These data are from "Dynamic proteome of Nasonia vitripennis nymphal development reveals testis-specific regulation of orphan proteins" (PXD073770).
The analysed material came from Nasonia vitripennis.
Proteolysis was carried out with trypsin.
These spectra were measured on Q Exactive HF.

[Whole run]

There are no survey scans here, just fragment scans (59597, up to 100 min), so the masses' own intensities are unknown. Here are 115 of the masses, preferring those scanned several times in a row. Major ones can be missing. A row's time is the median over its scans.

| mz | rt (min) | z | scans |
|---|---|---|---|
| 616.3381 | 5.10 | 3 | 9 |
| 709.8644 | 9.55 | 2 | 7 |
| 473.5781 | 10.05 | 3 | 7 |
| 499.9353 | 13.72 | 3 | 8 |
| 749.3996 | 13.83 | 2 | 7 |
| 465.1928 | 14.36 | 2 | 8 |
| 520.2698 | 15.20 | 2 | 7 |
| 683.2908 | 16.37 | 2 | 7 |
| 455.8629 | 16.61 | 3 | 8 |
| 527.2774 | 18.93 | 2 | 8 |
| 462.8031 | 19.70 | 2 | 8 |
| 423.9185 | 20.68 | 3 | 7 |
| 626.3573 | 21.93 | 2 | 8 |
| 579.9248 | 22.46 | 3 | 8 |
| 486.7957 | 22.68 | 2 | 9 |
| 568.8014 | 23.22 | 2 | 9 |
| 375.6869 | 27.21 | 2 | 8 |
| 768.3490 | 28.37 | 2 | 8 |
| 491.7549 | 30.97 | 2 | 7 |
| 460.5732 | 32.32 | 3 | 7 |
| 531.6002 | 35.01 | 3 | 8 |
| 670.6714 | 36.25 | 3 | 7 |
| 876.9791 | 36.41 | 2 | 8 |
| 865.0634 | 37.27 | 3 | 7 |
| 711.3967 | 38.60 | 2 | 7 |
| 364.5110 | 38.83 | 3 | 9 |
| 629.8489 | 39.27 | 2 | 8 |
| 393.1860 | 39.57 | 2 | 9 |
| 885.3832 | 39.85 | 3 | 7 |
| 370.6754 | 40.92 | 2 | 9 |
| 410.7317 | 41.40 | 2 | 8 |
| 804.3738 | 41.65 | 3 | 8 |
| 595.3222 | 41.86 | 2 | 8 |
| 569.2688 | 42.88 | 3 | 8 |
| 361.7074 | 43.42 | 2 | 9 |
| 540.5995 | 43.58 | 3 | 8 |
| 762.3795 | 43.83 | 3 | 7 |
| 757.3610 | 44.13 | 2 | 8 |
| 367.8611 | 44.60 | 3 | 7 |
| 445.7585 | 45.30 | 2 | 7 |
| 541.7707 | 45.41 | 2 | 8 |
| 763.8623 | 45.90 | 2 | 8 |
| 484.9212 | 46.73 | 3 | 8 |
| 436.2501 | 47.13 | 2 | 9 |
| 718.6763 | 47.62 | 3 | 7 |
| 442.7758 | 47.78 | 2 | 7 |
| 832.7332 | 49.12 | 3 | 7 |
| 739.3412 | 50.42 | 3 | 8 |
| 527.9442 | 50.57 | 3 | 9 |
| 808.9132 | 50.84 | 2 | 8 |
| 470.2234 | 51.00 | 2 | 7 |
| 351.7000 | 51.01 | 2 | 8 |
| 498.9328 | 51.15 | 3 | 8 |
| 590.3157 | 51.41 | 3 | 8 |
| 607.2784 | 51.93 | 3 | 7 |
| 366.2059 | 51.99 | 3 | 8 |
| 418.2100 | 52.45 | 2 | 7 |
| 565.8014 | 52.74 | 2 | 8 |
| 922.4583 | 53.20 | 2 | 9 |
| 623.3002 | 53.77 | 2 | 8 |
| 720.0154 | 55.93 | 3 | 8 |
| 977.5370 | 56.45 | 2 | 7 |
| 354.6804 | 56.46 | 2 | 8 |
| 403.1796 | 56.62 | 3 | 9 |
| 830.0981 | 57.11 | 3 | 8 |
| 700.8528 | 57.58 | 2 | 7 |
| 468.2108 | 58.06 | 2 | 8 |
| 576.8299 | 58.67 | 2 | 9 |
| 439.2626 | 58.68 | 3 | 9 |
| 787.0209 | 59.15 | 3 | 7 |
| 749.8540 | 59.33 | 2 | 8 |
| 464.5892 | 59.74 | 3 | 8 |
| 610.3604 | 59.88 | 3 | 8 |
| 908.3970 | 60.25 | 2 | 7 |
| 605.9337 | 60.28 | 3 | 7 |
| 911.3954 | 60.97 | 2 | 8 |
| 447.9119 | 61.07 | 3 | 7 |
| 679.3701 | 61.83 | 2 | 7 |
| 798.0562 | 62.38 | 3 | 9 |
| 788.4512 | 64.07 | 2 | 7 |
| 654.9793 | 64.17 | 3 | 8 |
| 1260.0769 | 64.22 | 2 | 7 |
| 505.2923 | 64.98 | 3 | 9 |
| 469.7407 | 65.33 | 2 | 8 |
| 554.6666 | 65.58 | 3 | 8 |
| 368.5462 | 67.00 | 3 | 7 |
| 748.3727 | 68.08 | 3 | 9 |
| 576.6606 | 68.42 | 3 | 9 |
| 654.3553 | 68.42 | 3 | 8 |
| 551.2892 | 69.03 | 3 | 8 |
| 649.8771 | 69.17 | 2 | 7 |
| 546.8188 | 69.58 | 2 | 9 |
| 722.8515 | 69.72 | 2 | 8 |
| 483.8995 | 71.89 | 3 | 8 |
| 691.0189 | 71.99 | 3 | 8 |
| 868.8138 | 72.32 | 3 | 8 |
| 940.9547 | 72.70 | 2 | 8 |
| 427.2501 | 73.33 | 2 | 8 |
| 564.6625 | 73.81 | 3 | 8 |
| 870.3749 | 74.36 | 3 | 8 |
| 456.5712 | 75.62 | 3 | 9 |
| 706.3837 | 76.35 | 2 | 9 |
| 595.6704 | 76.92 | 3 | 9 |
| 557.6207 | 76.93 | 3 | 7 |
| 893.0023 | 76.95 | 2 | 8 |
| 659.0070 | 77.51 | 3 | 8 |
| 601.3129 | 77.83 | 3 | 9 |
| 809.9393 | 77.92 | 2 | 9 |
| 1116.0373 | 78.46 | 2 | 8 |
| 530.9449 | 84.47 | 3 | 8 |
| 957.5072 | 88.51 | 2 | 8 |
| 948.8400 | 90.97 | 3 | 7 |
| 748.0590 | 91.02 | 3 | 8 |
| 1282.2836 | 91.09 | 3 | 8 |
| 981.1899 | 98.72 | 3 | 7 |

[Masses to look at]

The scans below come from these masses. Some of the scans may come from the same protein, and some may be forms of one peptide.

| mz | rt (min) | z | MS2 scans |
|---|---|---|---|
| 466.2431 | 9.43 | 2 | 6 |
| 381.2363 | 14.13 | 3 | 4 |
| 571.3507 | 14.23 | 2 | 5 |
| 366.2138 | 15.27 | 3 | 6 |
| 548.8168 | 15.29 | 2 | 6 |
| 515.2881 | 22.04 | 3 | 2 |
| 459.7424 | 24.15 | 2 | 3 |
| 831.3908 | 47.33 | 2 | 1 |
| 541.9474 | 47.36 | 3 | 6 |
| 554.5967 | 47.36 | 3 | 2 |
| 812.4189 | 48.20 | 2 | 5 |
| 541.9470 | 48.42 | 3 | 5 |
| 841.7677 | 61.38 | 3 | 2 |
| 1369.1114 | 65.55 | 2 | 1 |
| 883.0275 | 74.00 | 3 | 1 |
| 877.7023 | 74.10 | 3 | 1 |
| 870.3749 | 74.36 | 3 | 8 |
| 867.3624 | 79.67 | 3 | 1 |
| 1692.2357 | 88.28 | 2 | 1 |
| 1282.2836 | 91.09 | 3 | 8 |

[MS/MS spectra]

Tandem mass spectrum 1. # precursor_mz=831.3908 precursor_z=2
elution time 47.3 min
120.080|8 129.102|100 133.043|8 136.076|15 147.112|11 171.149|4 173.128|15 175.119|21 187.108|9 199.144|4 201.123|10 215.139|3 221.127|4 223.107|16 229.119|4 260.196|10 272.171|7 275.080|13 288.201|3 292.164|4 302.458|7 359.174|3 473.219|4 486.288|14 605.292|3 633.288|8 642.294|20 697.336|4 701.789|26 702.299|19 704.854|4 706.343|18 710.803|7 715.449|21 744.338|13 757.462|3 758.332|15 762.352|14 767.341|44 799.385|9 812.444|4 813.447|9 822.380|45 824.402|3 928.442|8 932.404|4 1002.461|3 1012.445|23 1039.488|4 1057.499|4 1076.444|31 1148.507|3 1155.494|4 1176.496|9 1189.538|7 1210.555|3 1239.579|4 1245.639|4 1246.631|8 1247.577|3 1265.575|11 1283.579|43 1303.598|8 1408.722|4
Peptide call: SYKPEEIQYPELK with a calcium ion in place of two protons (+37.947 Da); the site is not settled
P(correct): 90%
Assigned peaks: [(129.10, "y1-H2O"), (822.38, "parent-H2O 2+"), (1283.58, "y10"), (701.79, "b11 2+"), (642.29, "y10 2+"), (706.34, "y11 2+"), (223.11, "a2"), (136.08, "Y immonium"), (758.33, "b12 2+"), (486.29, "y4"), (147.11, "y1"), (1265.58, "y10-H2O"), (260.20, "y2"), (1176.50, "b9"), (633.29, "y10-H2O 2+"), (1039.49, "y8-H2O"), (1057.50, "y8"), (697.34, "y11-H2O 2+"), (605.29, "b5")]

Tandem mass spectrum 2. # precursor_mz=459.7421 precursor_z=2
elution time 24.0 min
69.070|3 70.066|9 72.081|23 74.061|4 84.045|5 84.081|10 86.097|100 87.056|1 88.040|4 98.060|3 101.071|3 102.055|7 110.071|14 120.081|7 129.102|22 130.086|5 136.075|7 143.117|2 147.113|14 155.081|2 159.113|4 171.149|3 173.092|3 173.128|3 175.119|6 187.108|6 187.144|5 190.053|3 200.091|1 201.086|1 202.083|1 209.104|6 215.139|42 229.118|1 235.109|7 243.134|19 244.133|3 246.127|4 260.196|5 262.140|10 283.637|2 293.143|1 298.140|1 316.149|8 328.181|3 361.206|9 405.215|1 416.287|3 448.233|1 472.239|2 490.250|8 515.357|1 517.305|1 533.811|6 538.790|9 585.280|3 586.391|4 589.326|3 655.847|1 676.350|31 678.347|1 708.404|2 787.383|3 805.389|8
Peptide call: IESVEVDK
P(correct): 99%
Assigned peaks: [(86.10, "L/I immonium"), (215.14, "a2"), (676.35, "y6"), (72.08, "V immonium"), (129.10, "y1-H2O"), (243.13, "b2"), (147.11, "y1"), (262.14, "y2"), (84.08, "K-NH3 immonium"), (361.21, "y3"), (490.25, "y4"), (316.15, "internal ESV"), (805.39, "y7"), (102.06, "E immonium"), (187.11, "internal SV"), (130.09, "y1-NH3"), (84.05, "E-H2O immonium"), (159.11, "internal SV-CO"), (88.04, "D immonium"), (787.38, "y7-H2O"), (472.24, "y4-H2O"), (229.12, "internal VE"), (298.14, "internal ESV-H2O")]

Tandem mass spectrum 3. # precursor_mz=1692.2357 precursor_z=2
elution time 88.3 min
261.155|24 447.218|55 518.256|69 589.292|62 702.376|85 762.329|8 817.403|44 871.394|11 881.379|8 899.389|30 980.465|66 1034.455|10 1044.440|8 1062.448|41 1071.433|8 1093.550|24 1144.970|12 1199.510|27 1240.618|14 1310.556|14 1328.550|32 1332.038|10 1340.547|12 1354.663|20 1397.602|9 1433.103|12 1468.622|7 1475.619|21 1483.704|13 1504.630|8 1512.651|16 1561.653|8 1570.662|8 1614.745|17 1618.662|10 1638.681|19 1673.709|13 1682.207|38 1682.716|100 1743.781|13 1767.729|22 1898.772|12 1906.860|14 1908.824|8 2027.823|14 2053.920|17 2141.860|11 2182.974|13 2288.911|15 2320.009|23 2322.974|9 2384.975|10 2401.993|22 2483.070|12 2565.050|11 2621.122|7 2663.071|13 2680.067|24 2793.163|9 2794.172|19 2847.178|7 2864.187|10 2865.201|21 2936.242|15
Peptide call: EIDFQEHYHEFYEMENFIYDLAAGENK with an M+2 precursor
P(correct): 98%
Assigned peaks: [(1682.72, "parent-NH3 2+"), (702.38, "y7"), (518.26, "y5"), (980.47, "y9"), (589.29, "y6"), (447.22, "y4"), (817.40, "y8"), (1062.45, "b8"), (1682.21, "parent-H2O 2+"), (1328.55, "b10"), (899.39, "b7"), (1199.51, "b9"), (261.16, "y2"), (2680.07, "b20"), (1093.55, "y10"), (2320.01, "y19"), (1767.73, "b13"), (2401.99, "b18"), (1475.62, "b11"), (2865.20, "b22 13C"), (1354.66, "y12"), (2794.17, "b21 13C"), (1638.68, "b12"), (1614.75, "y14"), (2053.92, "y17"), (1512.65, "y24 2+"), (2288.91, "b17"), (1240.62, "y11"), (1310.56, "y21 2+"), (1906.86, "y16"), (2027.82, "b15"), (1743.78, "y15"), (2182.97, "y18"), (2663.07, "b20-NH3"), (1483.70, "y13"), (1144.97, "b17 2+"), (2483.07, "y20"), (1898.77, "b14"), (1340.55, "b20 2+"), (2565.05, "b19"), (2141.86, "b16"), (871.39, "a7"), (2864.19, "b22"), (1332.04, "b20-NH3 2+"), (2384.98, "b18-NH3"), (1034.46, "a8"), (2793.16, "b21"), (881.38, "b7-H2O"), (1044.44, "b8-H2O"), (762.33, "b6"), (1071.43, "b16 2+"), (1561.65, "y25-NH3 2+"), (2847.18, "b22-NH3")]

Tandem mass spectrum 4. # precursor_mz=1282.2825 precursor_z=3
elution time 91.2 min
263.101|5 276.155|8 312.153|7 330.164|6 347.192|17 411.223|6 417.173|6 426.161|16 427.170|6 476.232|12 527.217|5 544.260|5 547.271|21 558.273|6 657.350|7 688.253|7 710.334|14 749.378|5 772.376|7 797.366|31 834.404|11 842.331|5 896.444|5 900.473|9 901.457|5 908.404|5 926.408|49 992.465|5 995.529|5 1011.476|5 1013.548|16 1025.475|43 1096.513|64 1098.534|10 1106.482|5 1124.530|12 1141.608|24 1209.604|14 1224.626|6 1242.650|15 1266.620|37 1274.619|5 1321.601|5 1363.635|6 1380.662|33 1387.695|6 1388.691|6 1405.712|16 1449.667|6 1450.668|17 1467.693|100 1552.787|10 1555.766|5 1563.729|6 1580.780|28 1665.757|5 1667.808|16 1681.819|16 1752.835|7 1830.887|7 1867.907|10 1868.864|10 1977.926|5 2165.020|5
Peptide call: IESVEVDKLQTYFDYFDATISNGLAVESYAEAEK
P(correct): 99%
Assigned peaks: [(1467.69, "y14"), (1096.51, "y10"), (926.41, "y8"), (1025.48, "y9"), (1266.62, "y12"), (1380.66, "y13"), (797.37, "y7"), (1580.78, "y15"), (1141.61, "b10"), (547.27, "y5"), (1450.67, "y14-NH3"), (347.19, "y3"), (1681.82, "y16"), (1013.55, "b9"), (1405.71, "b12"), (1667.81, "b14"), (1242.65, "b11"), (710.33, "y6"), (1209.60, "y11"), (476.23, "y4"), (1124.53, "b19-NH3 2+"), (834.40, "b14 2+"), (1552.79, "b13"), (1867.91, "y18"), (900.47, "b8"), (276.16, "y2"), (772.38, "b7"), (657.35, "b6"), (1830.89, "b15"), (1752.84, "y17"), (312.15, "b3-H2O"), (1388.69, "b12-NH3"), (1563.73, "y15-NH3"), (330.16, "b3"), (1224.63, "b11-H2O"), (1363.64, "y13-NH3"), (558.27, "b5"), (1449.67, "y14-H2O"), (411.22, "b4-H2O"), (1387.70, "b12-H2O"), (995.53, "b9-H2O"), (908.40, "y8-H2O"), (1977.93, "b16"), (263.10, "internal FD")]

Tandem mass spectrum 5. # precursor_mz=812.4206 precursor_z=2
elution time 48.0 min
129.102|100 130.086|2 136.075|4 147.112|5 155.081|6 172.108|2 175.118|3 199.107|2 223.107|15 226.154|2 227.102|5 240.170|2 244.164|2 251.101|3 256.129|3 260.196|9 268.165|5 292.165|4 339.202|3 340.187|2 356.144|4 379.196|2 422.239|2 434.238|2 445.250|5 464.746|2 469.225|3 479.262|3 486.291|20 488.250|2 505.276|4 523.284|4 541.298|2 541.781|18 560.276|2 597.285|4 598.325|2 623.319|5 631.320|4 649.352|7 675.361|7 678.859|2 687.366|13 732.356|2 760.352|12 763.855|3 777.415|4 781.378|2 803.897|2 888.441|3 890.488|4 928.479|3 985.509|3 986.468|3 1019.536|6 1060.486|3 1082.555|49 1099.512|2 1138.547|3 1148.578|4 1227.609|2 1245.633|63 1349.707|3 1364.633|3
Relative to scan 1, this peptide measures about 37.94 Da lighter. Shared peaks include scan 1's y1, y2 and y4. Shifted by that mass, divided by the ion's charge: scan 1's b9 to 1138.55, y8 to 1019.54, y10 to 1245.63, y10 2+ to 623.32, y11 2+ to 687.37.
Peptide call: SYKPEEIQYPELK
P(correct): 99%
Assigned peaks: [(129.10, "y1-H2O"), (1245.63, "y10"), (486.29, "y4"), (223.11, "a2"), (687.37, "y11 2+"), (760.35, "internal PEEIQY"), (260.20, "y2"), (649.35, "y5"), (1019.54, "y8"), (147.11, "y1"), (623.32, "y10 2+"), (597.29, "internal PEEIQ"), (890.49, "y7"), (777.42, "y6"), (1148.58, "y9"), (356.14, "internal PEE"), (136.08, "Y immonium"), (1364.63, "b11"), (251.10, "b2"), (469.23, "internal PEEI"), (1138.55, "b9"), (130.09, "y1-NH3"), (678.86, "y11-NH3 2+"), (379.20, "b3"), (340.19, "internal PEL"), (803.90, "parent-NH3 2+")]

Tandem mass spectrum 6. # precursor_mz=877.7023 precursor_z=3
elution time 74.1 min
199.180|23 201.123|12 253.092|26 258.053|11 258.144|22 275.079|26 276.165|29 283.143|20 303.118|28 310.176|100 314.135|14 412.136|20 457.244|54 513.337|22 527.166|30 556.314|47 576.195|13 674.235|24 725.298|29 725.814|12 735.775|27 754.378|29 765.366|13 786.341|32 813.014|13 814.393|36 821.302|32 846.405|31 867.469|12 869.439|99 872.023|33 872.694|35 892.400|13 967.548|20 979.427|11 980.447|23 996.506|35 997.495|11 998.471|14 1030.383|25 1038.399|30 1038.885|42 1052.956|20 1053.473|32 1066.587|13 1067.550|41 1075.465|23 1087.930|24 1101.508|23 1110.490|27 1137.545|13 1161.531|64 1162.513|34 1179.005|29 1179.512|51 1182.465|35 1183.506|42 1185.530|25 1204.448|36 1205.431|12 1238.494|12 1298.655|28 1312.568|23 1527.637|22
Peptide call: NC[+57.0215]HDFFFVDHEYEPSEVFYK, carrying a sodium ion in place of a proton (+21.982 Da) at an undetermined site
P(correct): 90%
Assigned peaks: [(310.18, "y2"), (869.44, "y7"), (1161.53, "y9"), (457.24, "y3"), (1179.51, "y18 2+ 13C"), (556.31, "y4"), (1204.45, "b9"), (872.02, "parent-NH3 3+"), (786.34, "y18 3+"), (821.30, "b6"), (527.17, "b4"), (1038.40, "b16 2+"), (754.38, "y6-H2O"), (1179.01, "y18 2+"), (735.78, "b11 2+"), (1110.49, "y17 2+"), (275.08, "b2"), (253.09, "internal HD"), (1087.93, "b17 2+"), (674.24, "b5"), (412.14, "b3"), (1052.96, "y16 2+"), (314.14, "internal EPS"), (998.47, "y8"), (979.43, "y15 2+"), (258.05, "b2-NH3")]

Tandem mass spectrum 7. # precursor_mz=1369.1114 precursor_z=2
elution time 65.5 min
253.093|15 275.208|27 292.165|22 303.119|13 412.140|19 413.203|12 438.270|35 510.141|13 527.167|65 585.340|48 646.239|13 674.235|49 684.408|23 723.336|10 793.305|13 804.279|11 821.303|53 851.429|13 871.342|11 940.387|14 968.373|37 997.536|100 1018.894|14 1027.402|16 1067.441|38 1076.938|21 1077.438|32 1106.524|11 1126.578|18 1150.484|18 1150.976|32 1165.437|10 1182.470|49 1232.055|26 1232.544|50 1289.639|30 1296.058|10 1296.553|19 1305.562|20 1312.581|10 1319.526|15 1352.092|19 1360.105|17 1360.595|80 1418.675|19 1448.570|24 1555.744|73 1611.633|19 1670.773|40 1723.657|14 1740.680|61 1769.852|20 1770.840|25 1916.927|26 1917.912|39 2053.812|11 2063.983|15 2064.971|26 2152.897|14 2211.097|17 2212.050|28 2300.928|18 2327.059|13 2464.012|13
Against scan 6, this peptide measures about 106.12 Da heavier. Recurring here: that scan's b3, b4, b5 and b6.
Peptide call: NC[+57.0215]HDFFFVDHEYEPSEVFYKK
P(correct): 99%
Assigned peaks: [(997.54, "y8"), (1360.60, "parent-NH3 2+"), (1555.74, "y12"), (527.17, "b4"), (1740.68, "b13"), (821.30, "b6"), (1182.47, "b9"), (674.24, "b5"), (585.34, "y4"), (1670.77, "y13"), (1067.44, "b8"), (968.37, "b7"), (438.27, "y3"), (1077.44, "b17 2+ 13C"), (1150.98, "b18 2+ 13C"), (1289.64, "y10"), (275.21, "y2"), (2064.97, "y16 13C"), (1448.57, "b11"), (684.41, "y5"), (292.17, "internal YK"), (1076.94, "b17 2+"), (1769.85, "y14"), (1418.68, "y11"), (1611.63, "b12"), (1296.55, "b20 2+ 13C"), (412.14, "b3"), (1150.48, "b18 2+"), (1126.58, "y9"), (1360.11, "parent-H2O 2+"), (1027.40, "b16 2+"), (253.09, "internal HD"), (2063.98, "y16"), (1319.53, "b10"), (1018.89, "b16-NH3 2+"), (1723.66, "b13-NH3"), (646.24, "a5"), (793.31, "a6"), (510.14, "b4-NH3"), (413.20, "internal PSEV"), (2053.81, "b16"), (804.28, "b6-NH3"), (723.34, "internal PSEVFY"), (1165.44, "b9-NH3"), (1296.06, "b20 2+")]

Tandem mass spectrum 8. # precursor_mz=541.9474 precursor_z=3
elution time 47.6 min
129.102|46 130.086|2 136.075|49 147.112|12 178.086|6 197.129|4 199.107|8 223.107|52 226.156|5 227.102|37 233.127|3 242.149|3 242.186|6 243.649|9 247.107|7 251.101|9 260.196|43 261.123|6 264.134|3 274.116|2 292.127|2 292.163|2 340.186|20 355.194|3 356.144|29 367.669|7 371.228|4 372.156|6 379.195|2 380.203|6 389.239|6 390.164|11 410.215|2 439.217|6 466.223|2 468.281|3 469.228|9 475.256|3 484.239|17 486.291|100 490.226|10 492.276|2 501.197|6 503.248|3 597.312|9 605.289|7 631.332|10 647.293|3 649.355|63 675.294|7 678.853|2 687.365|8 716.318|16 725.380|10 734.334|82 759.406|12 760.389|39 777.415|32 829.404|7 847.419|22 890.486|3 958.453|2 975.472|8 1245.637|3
The same neutral mass as scan 5, in a different charge state and at about the same time. Shared peaks include scan 5's y1, y2, y4, y5, y6, y7, y10 and y11 2+.
Peptide call: SYKPEEIQYPELK
P(correct): 99%
Assigned peaks: [(486.29, "y4"), (734.33, "b6"), (649.36, "y5"), (223.11, "a2"), (136.08, "Y immonium"), (129.10, "y1-H2O"), (260.20, "y2"), (760.39, "y6-NH3"), (227.10, "internal PE"), (777.42, "y6"), (356.14, "internal PEE"), (847.42, "b7"), (340.19, "internal PEL"), (484.24, "internal KPEE"), (716.32, "b6-H2O"), (759.41, "y6-H2O"), (147.11, "y1"), (390.16, "internal YPE"), (243.65, "y4 2+"), (469.23, "internal PEEI"), (251.10, "b2"), (975.47, "b8"), (687.37, "y11 2+"), (199.11, "internal PE-CO"), (829.40, "b7-H2O"), (605.29, "b5"), (367.67, "b6 2+"), (242.19, "y2-H2O"), (372.16, "internal YPE-H2O"), (389.24, "y3"), (261.12, "internal YP"), (380.20, "y6-H2O 2+"), (226.16, "internal KP"), (371.23, "y3-H2O"), (233.13, "internal YP-CO"), (264.13, "internal QY-CO"), (890.49, "y7"), (355.19, "internal KPE"), (242.15, "internal IQ"), (468.28, "y4-H2O"), (1245.64, "y10"), (503.25, "internal YPEL"), (292.16, "internal YK"), (958.45, "b8-NH3"), (678.85, "y11-NH3 2+"), (130.09, "y1-NH3"), (379.20, "b3"), (292.13, "internal QY")]

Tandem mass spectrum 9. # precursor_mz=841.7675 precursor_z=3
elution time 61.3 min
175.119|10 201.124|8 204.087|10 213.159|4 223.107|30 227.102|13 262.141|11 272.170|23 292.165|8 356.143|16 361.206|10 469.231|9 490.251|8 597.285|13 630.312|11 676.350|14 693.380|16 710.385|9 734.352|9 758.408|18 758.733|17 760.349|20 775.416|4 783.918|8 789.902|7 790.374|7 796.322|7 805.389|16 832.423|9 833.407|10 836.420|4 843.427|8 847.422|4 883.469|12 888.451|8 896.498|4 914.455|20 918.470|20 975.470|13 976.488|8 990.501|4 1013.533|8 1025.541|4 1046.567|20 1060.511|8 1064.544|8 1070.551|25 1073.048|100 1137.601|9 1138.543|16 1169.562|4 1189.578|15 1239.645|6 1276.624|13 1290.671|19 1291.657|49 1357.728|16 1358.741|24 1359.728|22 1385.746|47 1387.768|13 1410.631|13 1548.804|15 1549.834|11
Compared with scan 5, this peptide measures about 899.45 Da heavier. Recurring here: scan 5's b9. Shifted by that mass, divided by the ion's charge: scan 5's y1 to 1046.57 (y9 here), y4 to 1385.75 (y12 here), y5 to 1548.80 (y13 here), y10 2+ to 1073.05 (y18 2+ here).
Peptide call: SYKPEEIQYPELKIESVEVDK
P(correct): 99%
Assigned peaks: [(1073.05, "y18 2+"), (1385.75, "y12"), (223.11, "a2"), (760.35, "internal PEEIQY"), (918.47, "y8"), (1046.57, "y9"), (356.14, "internal PEE"), (1138.54, "b9"), (693.38, "y12 2+"), (805.39, "y7"), (1548.80, "y13"), (676.35, "y6"), (597.29, "internal PEEIQ"), (975.47, "b8"), (262.14, "y2"), (361.21, "y3"), (469.23, "internal PEEI"), (490.25, "y4"), (1064.54, "y18-NH3 2+"), (847.42, "b7")]

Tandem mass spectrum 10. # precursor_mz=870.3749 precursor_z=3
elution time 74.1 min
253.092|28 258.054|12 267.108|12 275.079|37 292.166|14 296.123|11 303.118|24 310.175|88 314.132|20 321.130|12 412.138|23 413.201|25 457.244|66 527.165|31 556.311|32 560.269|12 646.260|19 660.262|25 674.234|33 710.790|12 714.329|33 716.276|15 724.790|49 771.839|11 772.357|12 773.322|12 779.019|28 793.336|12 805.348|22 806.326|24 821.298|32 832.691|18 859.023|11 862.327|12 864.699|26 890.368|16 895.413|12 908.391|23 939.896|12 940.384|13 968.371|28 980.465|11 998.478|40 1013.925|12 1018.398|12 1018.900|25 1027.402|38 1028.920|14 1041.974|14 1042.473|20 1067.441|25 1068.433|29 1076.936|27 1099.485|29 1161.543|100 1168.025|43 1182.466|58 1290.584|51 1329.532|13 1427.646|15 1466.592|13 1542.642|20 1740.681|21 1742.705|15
Compared with scan 6, the neutral mass is about 21.98 Da lighter. Shared peaks include scan 6's b4, b5, b6, y2, y3, y4, y8 and y9. Moved by the same mass, divided by the ion's charge: scan 6's b9 to 1182.47, b11 2+ to 724.79, b16 2+ to 1027.40, b17 2+ to 1076.94, y16 2+ to 1041.97.
Peptide call: NC[+57.0215]HDFFFVDHEYEPSEVFYK
P(correct): 99%
Assigned peaks: [(1161.54, "y9"), (310.18, "y2"), (457.24, "y3"), (1182.47, "b9"), (1290.58, "y10"), (724.79, "b11 2+"), (1168.03, "y18 2+"), (998.48, "y8"), (1027.40, "b16 2+"), (275.08, "b2"), (674.23, "b5"), (714.33, "y11 2+"), (556.31, "y4"), (821.30, "b6"), (527.17, "b4"), (1068.43, "b17-NH3 2+"), (1099.49, "y17 2+"), (779.02, "y18 3+"), (253.09, "internal HD"), (968.37, "b7"), (1076.94, "b17 2+"), (864.70, "parent-NH3 3+"), (1067.44, "b8"), (1018.90, "b16-H2O 2+ 13C"), (413.20, "internal PSEV"), (660.26, "b10 2+"), (806.33, "b12 2+"), (412.14, "b3"), (1740.68, "b13"), (314.13, "internal EPS"), (1042.47, "y16 2+ 13C"), (1427.65, "y11"), (716.28, "b11-NH3 2+"), (292.17, "y2-H2O"), (1041.97, "y16 2+"), (1018.40, "b16-H2O 2+"), (862.33, "b13-NH3 2+"), (560.27, "internal PSEVF"), (258.05, "b2-NH3"), (267.11, "internal HE"), (296.12, "internal EPS-H2O"), (980.47, "y8-H2O"), (771.84, "y12 2+")]

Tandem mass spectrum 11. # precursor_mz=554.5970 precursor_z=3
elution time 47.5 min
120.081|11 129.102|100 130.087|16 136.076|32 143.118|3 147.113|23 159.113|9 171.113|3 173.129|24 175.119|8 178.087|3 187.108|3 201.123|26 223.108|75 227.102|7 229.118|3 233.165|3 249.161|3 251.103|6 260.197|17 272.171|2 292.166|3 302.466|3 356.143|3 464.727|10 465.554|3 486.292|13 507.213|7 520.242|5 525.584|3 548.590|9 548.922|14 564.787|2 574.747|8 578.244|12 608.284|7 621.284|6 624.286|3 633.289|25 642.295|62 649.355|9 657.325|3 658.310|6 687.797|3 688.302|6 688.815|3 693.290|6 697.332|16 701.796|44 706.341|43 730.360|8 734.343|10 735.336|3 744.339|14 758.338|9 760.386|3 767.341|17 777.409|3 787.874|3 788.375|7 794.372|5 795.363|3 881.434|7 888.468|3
The same neutral mass and time as scan 1, whose b11 2+, b12 2+, y2, y4, y10 2+ and y11 2+ are here too. So it is probably the same peptide, although on its own this scan gives no match.
Peptide call: no peptide assigned

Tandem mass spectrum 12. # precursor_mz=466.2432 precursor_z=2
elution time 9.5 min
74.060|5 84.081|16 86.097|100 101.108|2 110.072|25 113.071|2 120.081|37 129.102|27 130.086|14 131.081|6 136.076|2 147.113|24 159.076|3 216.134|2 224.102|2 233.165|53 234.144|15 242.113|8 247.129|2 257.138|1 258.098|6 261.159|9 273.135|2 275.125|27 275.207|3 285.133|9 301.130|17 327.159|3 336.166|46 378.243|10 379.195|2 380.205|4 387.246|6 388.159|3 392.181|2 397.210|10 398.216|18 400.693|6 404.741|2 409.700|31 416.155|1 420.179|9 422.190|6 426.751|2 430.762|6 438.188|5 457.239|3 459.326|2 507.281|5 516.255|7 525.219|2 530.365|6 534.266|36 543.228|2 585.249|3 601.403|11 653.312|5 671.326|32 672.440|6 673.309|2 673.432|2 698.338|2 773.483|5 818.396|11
Peptide call: IFHHYSK
P(correct): 99%
Assigned peaks: [(86.10, "L/I immonium"), (233.17, "a2"), (336.17, "y5 2+"), (120.08, "F immonium"), (534.27, "y4"), (671.33, "y5"), (409.70, "y6 2+"), (275.13, "internal HH"), (129.10, "y1-H2O"), (110.07, "H immonium"), (147.11, "y1"), (398.22, "b3"), (301.13, "internal HY"), (84.08, "K-NH3 immonium"), (234.14, "y2"), (130.09, "y1-NH3"), (818.40, "y6"), (397.21, "y3"), (285.13, "internal FH"), (261.16, "b2"), (516.26, "y4-H2O"), (422.19, "internal FHH"), (400.69, "y6-H2O 2+"), (438.19, "internal HHY"), (653.31, "y5-H2O"), (380.21, "b3-H2O"), (327.16, "y5-H2O 2+"), (388.16, "internal HYS"), (457.24, "parent-H2O 2+"), (216.13, "y2-H2O"), (247.13, "internal HH-CO"), (525.22, "internal HHYS"), (273.14, "internal HY-CO"), (136.08, "Y immonium"), (698.34, "b5"), (379.20, "y3-H2O"), (101.11, "K immonium"), (257.14, "internal FH-CO")]

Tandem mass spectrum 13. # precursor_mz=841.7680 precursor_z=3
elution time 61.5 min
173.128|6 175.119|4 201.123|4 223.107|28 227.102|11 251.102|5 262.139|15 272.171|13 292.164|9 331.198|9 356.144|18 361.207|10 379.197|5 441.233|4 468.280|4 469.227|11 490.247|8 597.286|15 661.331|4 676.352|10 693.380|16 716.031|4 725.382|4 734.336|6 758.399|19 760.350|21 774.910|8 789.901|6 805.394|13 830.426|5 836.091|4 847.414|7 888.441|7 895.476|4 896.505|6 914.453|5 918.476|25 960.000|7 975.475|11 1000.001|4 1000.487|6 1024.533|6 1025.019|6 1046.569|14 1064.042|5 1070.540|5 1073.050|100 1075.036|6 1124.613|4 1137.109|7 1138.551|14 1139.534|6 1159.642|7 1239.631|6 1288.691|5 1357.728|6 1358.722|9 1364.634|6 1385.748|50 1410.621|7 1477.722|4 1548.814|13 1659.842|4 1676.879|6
The same precursor as scan 9 and at about the same time. The peaks in common include that scan's y6, y7, y8, y9, y12, y12 2+, y13 and y18 2+.
Peptide call: SYKPEEIQYPELKIESVEVDK
P(correct): 99%
Assigned peaks: [(1073.05, "y18 2+"), (1385.75, "y12"), (223.11, "a2"), (918.48, "y8"), (760.35, "internal PEEIQY"), (758.40, "y19 3+"), (356.14, "internal PEE"), (693.38, "y12 2+"), (262.14, "y2"), (597.29, "internal PEEIQ"), (1138.55, "b9"), (1046.57, "y9"), (1548.81, "y13"), (805.39, "y7"), (469.23, "internal PEEI"), (227.10, "internal PE"), (975.48, "b8"), (676.35, "y6"), (361.21, "y3"), (292.16, "internal YK"), (774.91, "y13 2+"), (490.25, "y4"), (1137.11, "y19 2+"), (960.00, "y16 2+"), (847.41, "b7"), (1159.64, "y10"), (734.34, "b6"), (1364.63, "b11"), (1024.53, "y17 2+"), (1676.88, "y14"), (1064.04, "y18-H2O 2+"), (379.20, "b3"), (830.43, "y14-NH3 2+"), (251.10, "b2"), (1288.69, "y11"), (1477.72, "b12"), (895.48, "y15 2+"), (836.09, "parent-NH3 3+"), (1659.84, "y14-NH3"), (468.28, "internal PELK")]

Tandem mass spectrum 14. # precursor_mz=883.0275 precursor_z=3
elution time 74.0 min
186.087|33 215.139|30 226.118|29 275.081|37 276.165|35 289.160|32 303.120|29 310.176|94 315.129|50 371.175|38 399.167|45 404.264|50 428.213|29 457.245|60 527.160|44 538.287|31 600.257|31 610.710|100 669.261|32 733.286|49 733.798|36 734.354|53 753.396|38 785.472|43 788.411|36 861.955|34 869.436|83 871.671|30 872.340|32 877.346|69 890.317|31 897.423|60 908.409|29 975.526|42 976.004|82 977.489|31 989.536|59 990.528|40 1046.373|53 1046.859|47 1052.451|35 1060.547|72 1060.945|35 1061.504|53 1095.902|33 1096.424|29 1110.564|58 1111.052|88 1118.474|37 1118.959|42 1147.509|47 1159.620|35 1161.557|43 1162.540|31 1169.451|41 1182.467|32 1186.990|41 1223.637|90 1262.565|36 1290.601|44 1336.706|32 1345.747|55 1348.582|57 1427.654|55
Against scan 10, this peptide measures about 37.96 Da heavier. Shared peaks include scan 10's b2, b4, y2, y3, y9, y10 and y11. Moved by the same mass, divided by the ion's charge: scan 10's b16 2+ to 1046.37, b17 2+ to 1095.90, y16 2+ to 1060.95, y17 2+ to 1118.47, y18 2+ to 1186.99.
Peptide call: NC[+57.0215]HDFFFVDHEYEPSEVFYK + a potassium ion in place of a proton (+37.956 Da) (site open)
P(correct): 90%
Assigned peaks: [(610.71, "b9 2+"), (310.18, "y2"), (869.44, "y7"), (877.35, "parent-NH3 3+"), (457.25, "y3"), (1427.65, "y11"), (1046.37, "b16 2+"), (527.16, "b4"), (1290.60, "y10"), (1161.56, "y9"), (1169.45, "b18 2+"), (1186.99, "y18 2+"), (275.08, "b2"), (1118.47, "y17 2+"), (1052.45, "y16-NH3 2+"), (1060.95, "y16 2+"), (1095.90, "b17 2+")]

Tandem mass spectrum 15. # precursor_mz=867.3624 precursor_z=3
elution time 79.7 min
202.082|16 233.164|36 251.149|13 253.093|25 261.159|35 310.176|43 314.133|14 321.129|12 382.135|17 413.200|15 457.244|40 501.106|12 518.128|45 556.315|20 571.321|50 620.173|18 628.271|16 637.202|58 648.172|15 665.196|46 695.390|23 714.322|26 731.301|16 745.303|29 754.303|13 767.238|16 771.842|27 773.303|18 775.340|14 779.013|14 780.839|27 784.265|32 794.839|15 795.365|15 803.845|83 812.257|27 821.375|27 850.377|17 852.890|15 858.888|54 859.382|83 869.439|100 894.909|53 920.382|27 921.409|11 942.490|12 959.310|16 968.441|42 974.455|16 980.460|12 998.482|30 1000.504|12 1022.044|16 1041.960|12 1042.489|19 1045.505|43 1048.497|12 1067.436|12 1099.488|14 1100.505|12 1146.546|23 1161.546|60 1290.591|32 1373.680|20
Compared with scan 10, the neutral mass is about 9.04 Da lighter. Recurring here: that scan's y4, y8, y9, y10, y11 2+, y12 2+, y17 2+ and y18 3+. Moved by the same mass: scan 10's b4 to 518.13, b5 to 665.20, b6 to 812.26.
Peptide call: NC[+47.9847]HDFFFVDHEYEPSEVFYK
P(correct): 85%
Assigned peaks: [(869.44, "y7"), (1161.55, "y9"), (637.20, "a5"), (894.91, "y14 2+"), (665.20, "b5"), (518.13, "b4"), (310.18, "y2"), (968.44, "y15 2+"), (457.24, "y3"), (1290.59, "y10"), (998.48, "y8"), (821.38, "y13 2+"), (771.84, "y12 2+"), (812.26, "b6"), (714.32, "y11 2+"), (556.32, "y4"), (382.14, "internal DHE"), (413.20, "internal PSEV"), (648.17, "b5-NH3"), (314.13, "internal EPS"), (1099.49, "y17 2+"), (779.01, "y18 3+"), (501.11, "b4-NH3")]

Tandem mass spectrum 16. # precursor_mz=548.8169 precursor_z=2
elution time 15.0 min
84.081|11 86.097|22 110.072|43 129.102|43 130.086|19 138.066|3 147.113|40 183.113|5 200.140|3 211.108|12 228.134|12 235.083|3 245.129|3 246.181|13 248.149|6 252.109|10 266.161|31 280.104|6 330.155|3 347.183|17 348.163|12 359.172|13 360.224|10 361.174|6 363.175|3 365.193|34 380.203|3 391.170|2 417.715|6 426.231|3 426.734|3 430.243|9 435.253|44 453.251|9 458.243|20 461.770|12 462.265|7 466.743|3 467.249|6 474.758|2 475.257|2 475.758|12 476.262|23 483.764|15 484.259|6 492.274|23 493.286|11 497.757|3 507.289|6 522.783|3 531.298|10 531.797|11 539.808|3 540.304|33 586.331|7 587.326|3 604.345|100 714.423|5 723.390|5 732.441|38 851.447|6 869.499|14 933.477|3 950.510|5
Peptide call: LNHKPFNVK
P(correct): 99%
Assigned peaks: [(604.35, "y5"), (435.25, "y7 2+"), (129.10, "y1-H2O"), (110.07, "H immonium"), (147.11, "y1"), (732.44, "y6"), (365.19, "b3"), (540.30, "parent-NH3 2+"), (266.16, "internal HK"), (492.27, "y8 2+"), (476.26, "b4-NH3"), (86.10, "L/I immonium"), (458.24, "internal PFNV"), (130.09, "y1-NH3"), (347.18, "b3-H2O"), (483.76, "y8-NH3 2+"), (869.50, "y7"), (359.17, "internal PFN"), (246.18, "y2"), (211.11, "b2-NH3"), (348.16, "b3-NH3"), (228.13, "b2"), (475.76, "b8 2+"), (493.29, "b4"), (84.08, "K-NH3 immonium"), (252.11, "internal NH"), (360.22, "y3"), (851.45, "b7"), (467.25, "b8-NH3 2+"), (507.29, "y4"), (417.72, "b7-NH3 2+"), (950.51, "b8"), (380.20, "internal NHK"), (426.73, "y7-NH3 2+"), (426.23, "b7 2+"), (539.81, "parent-H2O 2+"), (200.14, "a2"), (245.13, "internal PF")]

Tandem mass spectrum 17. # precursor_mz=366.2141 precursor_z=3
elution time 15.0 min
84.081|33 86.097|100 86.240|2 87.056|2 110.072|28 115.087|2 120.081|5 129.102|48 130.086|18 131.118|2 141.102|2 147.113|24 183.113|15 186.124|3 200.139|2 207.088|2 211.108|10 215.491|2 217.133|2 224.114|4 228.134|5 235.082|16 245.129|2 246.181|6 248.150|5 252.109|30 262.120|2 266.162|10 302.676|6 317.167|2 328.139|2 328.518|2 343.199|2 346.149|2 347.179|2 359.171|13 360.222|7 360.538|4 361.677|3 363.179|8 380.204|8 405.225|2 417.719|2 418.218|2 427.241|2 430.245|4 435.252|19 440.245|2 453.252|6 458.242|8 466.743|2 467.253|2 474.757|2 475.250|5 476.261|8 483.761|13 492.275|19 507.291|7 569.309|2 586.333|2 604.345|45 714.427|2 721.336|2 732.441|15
The same neutral mass as scan 16, at another charge and at about the same time. Recurring here: that scan's y1, y2, y3, y4, y5, y6, y7 2+ and y8 2+.
Peptide call: LNHKPFNVK
P(correct): 99%
Assigned peaks: [(86.10, "L/I immonium"), (129.10, "y1-H2O"), (604.35, "y5"), (84.08, "K-NH3 immonium"), (252.11, "internal NH"), (110.07, "H immonium"), (147.11, "y1"), (492.28, "y8 2+"), (435.25, "y7 2+"), (130.09, "y1-NH3"), (732.44, "y6"), (359.17, "internal PFN"), (483.76, "y8-NH3 2+"), (266.16, "internal HK"), (211.11, "b2-NH3"), (458.24, "internal PFNV"), (380.20, "internal NHK"), (476.26, "b4-NH3"), (507.29, "y4"), (360.22, "y3"), (302.68, "y5 2+"), (246.18, "y2"), (120.08, "F immonium"), (228.13, "b2"), (224.11, "internal NH-CO"), (360.54, "parent-NH3 3+"), (200.14, "a2"), (418.22, "b7-NH3 2+ 13C"), (417.72, "b7-NH3 2+"), (245.13, "internal PF"), (262.12, "internal FN"), (328.52, "y8 3+"), (467.25, "b8-NH3 2+"), (347.18, "b3-H2O"), (87.06, "N immonium"), (217.13, "internal PF-CO"), (343.20, "y3-NH3")]

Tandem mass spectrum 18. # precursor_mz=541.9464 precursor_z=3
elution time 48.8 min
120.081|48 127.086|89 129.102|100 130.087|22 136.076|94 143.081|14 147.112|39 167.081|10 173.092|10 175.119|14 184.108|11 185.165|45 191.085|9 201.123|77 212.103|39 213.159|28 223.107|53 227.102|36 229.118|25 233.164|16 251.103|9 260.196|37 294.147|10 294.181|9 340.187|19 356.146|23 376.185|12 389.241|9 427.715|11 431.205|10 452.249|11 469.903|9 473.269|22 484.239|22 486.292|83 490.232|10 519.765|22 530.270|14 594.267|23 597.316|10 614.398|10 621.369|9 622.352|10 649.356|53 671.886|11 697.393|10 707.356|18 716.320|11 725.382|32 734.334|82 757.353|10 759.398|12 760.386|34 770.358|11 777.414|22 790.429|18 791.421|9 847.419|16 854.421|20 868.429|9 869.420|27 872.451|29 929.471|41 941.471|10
Same precursor as scan 8. The peaks in common include scan 8's b6, b7, y1, y2, y3, y4, y5 and y6.
Peptide call: SYKPEEIQYPELK
P(correct): 99%
Assigned peaks: [(129.10, "y1-H2O"), (136.08, "Y immonium"), (486.29, "y4"), (734.33, "b6"), (649.36, "y5"), (223.11, "a2"), (147.11, "y1"), (260.20, "y2"), (760.39, "y6-NH3"), (356.15, "internal PEE"), (777.41, "y6"), (130.09, "y1-NH3"), (484.24, "internal KPEE"), (340.19, "internal PEL"), (847.42, "b7"), (759.40, "y6-H2O"), (716.32, "b6-H2O"), (294.15, "b5-H2O 2+"), (389.24, "y3"), (251.10, "b2")]

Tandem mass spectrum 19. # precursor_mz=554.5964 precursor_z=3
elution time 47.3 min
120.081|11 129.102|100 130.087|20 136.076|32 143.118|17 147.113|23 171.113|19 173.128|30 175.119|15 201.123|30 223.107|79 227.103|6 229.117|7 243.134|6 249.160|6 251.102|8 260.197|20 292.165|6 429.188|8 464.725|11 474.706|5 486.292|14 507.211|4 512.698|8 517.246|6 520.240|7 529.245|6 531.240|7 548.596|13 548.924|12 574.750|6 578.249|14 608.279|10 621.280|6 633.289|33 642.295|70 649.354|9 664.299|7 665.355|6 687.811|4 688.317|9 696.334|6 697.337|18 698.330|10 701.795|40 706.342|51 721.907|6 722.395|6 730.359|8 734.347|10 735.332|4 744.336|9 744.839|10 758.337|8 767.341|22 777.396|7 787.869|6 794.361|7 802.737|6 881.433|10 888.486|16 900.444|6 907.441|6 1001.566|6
Same neutral mass and time as scan 1, whose b11 2+, b12 2+, y2, y4, y10 2+ and y11 2+ recur. So this is probably the same peptide, though this scan can't settle it alone.
Peptide call: unknown

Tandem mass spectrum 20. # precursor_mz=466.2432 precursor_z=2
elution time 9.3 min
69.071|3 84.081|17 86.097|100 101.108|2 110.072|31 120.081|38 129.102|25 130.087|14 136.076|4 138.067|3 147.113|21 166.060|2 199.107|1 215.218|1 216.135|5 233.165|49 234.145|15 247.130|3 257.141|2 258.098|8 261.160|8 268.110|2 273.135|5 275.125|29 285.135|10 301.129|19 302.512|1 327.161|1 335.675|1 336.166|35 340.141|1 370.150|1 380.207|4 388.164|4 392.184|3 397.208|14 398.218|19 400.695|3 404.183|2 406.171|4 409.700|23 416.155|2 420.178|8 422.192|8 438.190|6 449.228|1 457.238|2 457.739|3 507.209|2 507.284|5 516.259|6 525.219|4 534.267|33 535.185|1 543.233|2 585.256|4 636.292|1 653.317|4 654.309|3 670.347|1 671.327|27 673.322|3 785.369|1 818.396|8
The same precursor as scan 12 and at about the same time. Recurring here: scan 12's y1, y2, y3, y4, y5, y5 2+, y6 and y6 2+.
Peptide call: IFHHYSK
P(correct): 99%
Assigned peaks: [(86.10, "L/I immonium"), (233.17, "a2"), (120.08, "F immonium"), (336.17, "y5 2+"), (534.27, "y4"), (110.07, "H immonium"), (275.13, "internal HH"), (671.33, "y5"), (129.10, "y1-H2O"), (409.70, "y6 2+"), (147.11, "y1"), (398.22, "b3"), (301.13, "internal HY"), (84.08, "K-NH3 immonium"), (234.15, "y2"), (397.21, "y3"), (130.09, "y1-NH3"), (285.14, "internal FH"), (818.40, "y6"), (422.19, "internal FHH"), (261.16, "b2"), (516.26, "y4-H2O"), (438.19, "internal HHY"), (216.14, "y2-H2O"), (273.14, "internal HY-CO"), (525.22, "internal HHYS"), (653.32, "y5-H2O"), (136.08, "Y immonium"), (380.21, "b3-H2O"), (388.16, "internal HYS"), (585.26, "internal FHHY"), (247.13, "internal HH-CO"), (400.70, "y6-H2O 2+"), (101.11, "K immonium"), (457.24, "parent-H2O 2+"), (257.14, "internal FH-CO"), (327.16, "y5-H2O 2+"), (785.37, "b6"), (370.15, "internal HYS-H2O")]

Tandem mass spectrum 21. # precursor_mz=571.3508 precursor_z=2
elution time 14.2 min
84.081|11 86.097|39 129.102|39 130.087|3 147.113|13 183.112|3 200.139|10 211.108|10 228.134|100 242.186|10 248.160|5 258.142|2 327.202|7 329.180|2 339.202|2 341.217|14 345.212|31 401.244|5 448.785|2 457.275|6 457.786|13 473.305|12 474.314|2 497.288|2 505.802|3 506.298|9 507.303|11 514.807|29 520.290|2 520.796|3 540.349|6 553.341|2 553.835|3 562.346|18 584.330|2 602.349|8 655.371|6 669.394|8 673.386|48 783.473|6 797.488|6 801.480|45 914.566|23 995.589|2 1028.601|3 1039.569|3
Peptide call: INIKAEKPTK
P(correct): 99%
Assigned peaks: [(228.13, "b2"), (673.39, "y6"), (801.48, "y7"), (129.10, "y1-H2O"), (86.10, "L/I immonium"), (345.21, "y3"), (514.81, "y9 2+"), (914.57, "y8"), (562.35, "parent-H2O 2+"), (341.22, "b3"), (457.79, "y8 2+"), (147.11, "y1"), (473.31, "y4"), (84.08, "K-NH3 immonium"), (242.19, "internal IK"), (211.11, "b2-NH3"), (200.14, "a2"), (506.30, "y9-NH3 2+"), (669.39, "b6"), (602.35, "y5"), (327.20, "y3-H2O"), (655.37, "y6-H2O"), (797.49, "b7"), (540.35, "b5"), (783.47, "y7-H2O"), (457.28, "internal KAEK"), (248.16, "y2"), (401.24, "y7 2+"), (130.09, "y1-NH3"), (505.80, "y9-H2O 2+"), (1028.60, "y9"), (448.79, "y8-H2O 2+"), (258.14, "internal EK"), (329.18, "internal KAE"), (995.59, "b9")]

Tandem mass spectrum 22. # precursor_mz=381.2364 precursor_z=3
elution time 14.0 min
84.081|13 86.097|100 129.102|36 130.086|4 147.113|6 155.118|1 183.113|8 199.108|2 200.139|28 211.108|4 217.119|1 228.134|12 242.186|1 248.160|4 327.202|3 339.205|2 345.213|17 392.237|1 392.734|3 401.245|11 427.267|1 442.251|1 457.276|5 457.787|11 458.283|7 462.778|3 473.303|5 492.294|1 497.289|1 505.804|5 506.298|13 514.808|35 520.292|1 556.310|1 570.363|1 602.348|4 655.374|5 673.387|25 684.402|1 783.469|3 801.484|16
Same neutral mass as scan 21, in a different charge state and at about the same time. Shared peaks include that scan's y3, y4, y5, y6, y7, y7 2+, y8 2+ and y9 2+.
Peptide call: INIKAEKPTK
P(correct): 99%
Assigned peaks: [(86.10, "L/I immonium"), (129.10, "y1-H2O"), (514.81, "y9 2+"), (200.14, "a2"), (673.39, "y6"), (345.21, "y3"), (801.48, "y7"), (84.08, "K-NH3 immonium"), (506.30, "y9-NH3 2+"), (228.13, "b2"), (401.25, "y7 2+"), (457.79, "y8 2+"), (147.11, "y1"), (457.28, "internal KAEK"), (505.80, "y9-H2O 2+"), (655.37, "y6-H2O"), (473.30, "y4"), (211.11, "b2-NH3"), (248.16, "y2"), (130.09, "y1-NH3"), (602.35, "y5"), (392.73, "y7-NH3 2+"), (327.20, "y3-H2O"), (783.47, "y7-H2O"), (199.11, "internal PT"), (392.24, "y7-H2O 2+"), (242.19, "internal IK"), (427.27, "internal NIKA")]

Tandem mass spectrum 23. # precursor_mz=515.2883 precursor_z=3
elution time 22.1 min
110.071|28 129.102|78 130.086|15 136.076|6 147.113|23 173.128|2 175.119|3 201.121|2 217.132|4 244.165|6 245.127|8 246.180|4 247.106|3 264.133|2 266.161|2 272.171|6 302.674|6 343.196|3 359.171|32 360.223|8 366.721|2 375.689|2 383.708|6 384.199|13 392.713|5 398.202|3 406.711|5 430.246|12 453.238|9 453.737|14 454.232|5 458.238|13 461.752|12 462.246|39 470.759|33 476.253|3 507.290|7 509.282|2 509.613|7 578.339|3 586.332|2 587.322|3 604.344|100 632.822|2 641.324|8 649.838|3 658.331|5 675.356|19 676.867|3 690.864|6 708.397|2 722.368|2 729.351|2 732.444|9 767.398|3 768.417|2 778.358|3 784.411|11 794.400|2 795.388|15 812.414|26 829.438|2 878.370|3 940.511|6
Compared with scan 17, this peptide measures about 447.22 Da heavier. The peaks in common include that scan's y1, y2, y3, y4, y5, y5 2+ and y6. Shifted by that mass: that scan's b2 to 675.36 (b5 here).
Peptide call: QYRLNHKPFNVK
P(correct): 99%
Assigned peaks: [(604.34, "y5"), (129.10, "y1-H2O"), (462.25, "b7-NH3 2+"), (470.76, "b7 2+"), (359.17, "internal PFN"), (110.07, "H immonium"), (812.41, "b6"), (147.11, "y1"), (675.36, "b5"), (795.39, "b6-NH3"), (130.09, "y1-NH3"), (458.24, "internal PFNV"), (461.75, "b7-H2O 2+"), (732.44, "y6"), (245.13, "internal PF"), (641.32, "b10-NH3 2+"), (360.22, "y3"), (509.61, "parent-NH3 3+"), (507.29, "y4"), (940.51, "b7"), (690.86, "b11-NH3 2+"), (136.08, "Y immonium"), (302.67, "y5 2+"), (658.33, "b5-NH3"), (406.71, "b6 2+"), (246.18, "y2"), (217.13, "internal PF-CO"), (649.84, "b10 2+"), (398.20, "b6-NH3 2+"), (587.32, "y5-NH3"), (343.20, "y3-NH3"), (266.16, "internal HK"), (366.72, "y6 2+"), (708.40, "y11 2+"), (509.28, "parent-H2O 3+"), (264.13, "a2"), (794.40, "b6-H2O")]

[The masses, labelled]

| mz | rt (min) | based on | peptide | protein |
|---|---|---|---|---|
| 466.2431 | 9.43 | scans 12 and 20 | IFHHYSK | Uncharacterized protein (A0A7M6UW47) |
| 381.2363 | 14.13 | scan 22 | INIKAEKPTK | Uncharacterized protein (A0A7M6UW47) |
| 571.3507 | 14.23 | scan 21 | INIKAEKPTK | Uncharacterized protein (A0A7M6UW47) |
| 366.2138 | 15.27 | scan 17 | LNHKPFNVK | Uncharacterized protein (A0A7M6UW47) |
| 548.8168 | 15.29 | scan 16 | LNHKPFNVK | Uncharacterized protein (A0A7M6UW47) |
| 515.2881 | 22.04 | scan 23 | QYRLNHKPFNVK | Uncharacterized protein (A0A7M6UW47) |
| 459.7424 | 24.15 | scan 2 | IESVEVDK | Uncharacterized protein (A0A7M6UW47) |
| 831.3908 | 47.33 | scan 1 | SYKPEEIQYPELK, carrying a calcium ion in place of two protons (+37.947 Da) at an undetermined site | Uncharacterized protein (A0A7M6UW47) |
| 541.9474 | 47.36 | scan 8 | SYKPEEIQYPELK | Uncharacterized protein (A0A7M6UW47) |
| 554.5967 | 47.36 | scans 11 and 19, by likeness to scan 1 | SYKPEEIQYPELK with a calcium ion in place of two protons (+37.947 Da) (unlocalised) | Uncharacterized protein (A0A7M6UW47) |
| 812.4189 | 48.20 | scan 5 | SYKPEEIQYPELK | Uncharacterized protein (A0A7M6UW47) |
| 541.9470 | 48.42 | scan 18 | SYKPEEIQYPELK | Uncharacterized protein (A0A7M6UW47) |
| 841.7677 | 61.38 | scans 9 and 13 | SYKPEEIQYPELKIESVEVDK | Uncharacterized protein (A0A7M6UW47) |
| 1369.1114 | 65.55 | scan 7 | NC[+57.0215]HDFFFVDHEYEPSEVFYKK | Uncharacterized protein (A0A7M6UW47) |
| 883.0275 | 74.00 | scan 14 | NC[+57.0215]HDFFFVDHEYEPSEVFYK, carrying a potassium ion in place of a proton (+37.956 Da) at an undetermined site | Uncharacterized protein (A0A7M6UW47) |
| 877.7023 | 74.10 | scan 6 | NC[+57.0215]HDFFFVDHEYEPSEVFYK, carrying a sodium ion in place of a proton (+21.982 Da) at an undetermined site | Uncharacterized protein (A0A7M6UW47) |
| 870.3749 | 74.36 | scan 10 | NC[+57.0215]HDFFFVDHEYEPSEVFYK | Uncharacterized protein (A0A7M6UW47) |
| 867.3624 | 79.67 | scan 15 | NC[+47.9847]HDFFFVDHEYEPSEVFYK | Uncharacterized protein (A0A7M6UW47) |
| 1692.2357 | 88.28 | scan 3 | EIDFQEHYHEFYEMENFIYDLAAGENK with an M+2 precursor | Uncharacterized protein (A0A7M6UW47) |
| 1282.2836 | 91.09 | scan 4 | IESVEVDKLQTYFDYFDATISNGLAVESYAEAEK | Uncharacterized protein (A0A7M6UW47) |

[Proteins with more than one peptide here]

- Scans 1, 2, 3, 4, 5, 6, 7, 8, 9, 10, 12, 13, 14, 15, 16, 17, 18, 20, 21, 22 and 23: 11 peptides of Uncharacterized protein (100118565, A0A7M6UW47). These scans cover residues 425-431, 438-484, 491-512, 529-555 and 559-579 of its 683 residues.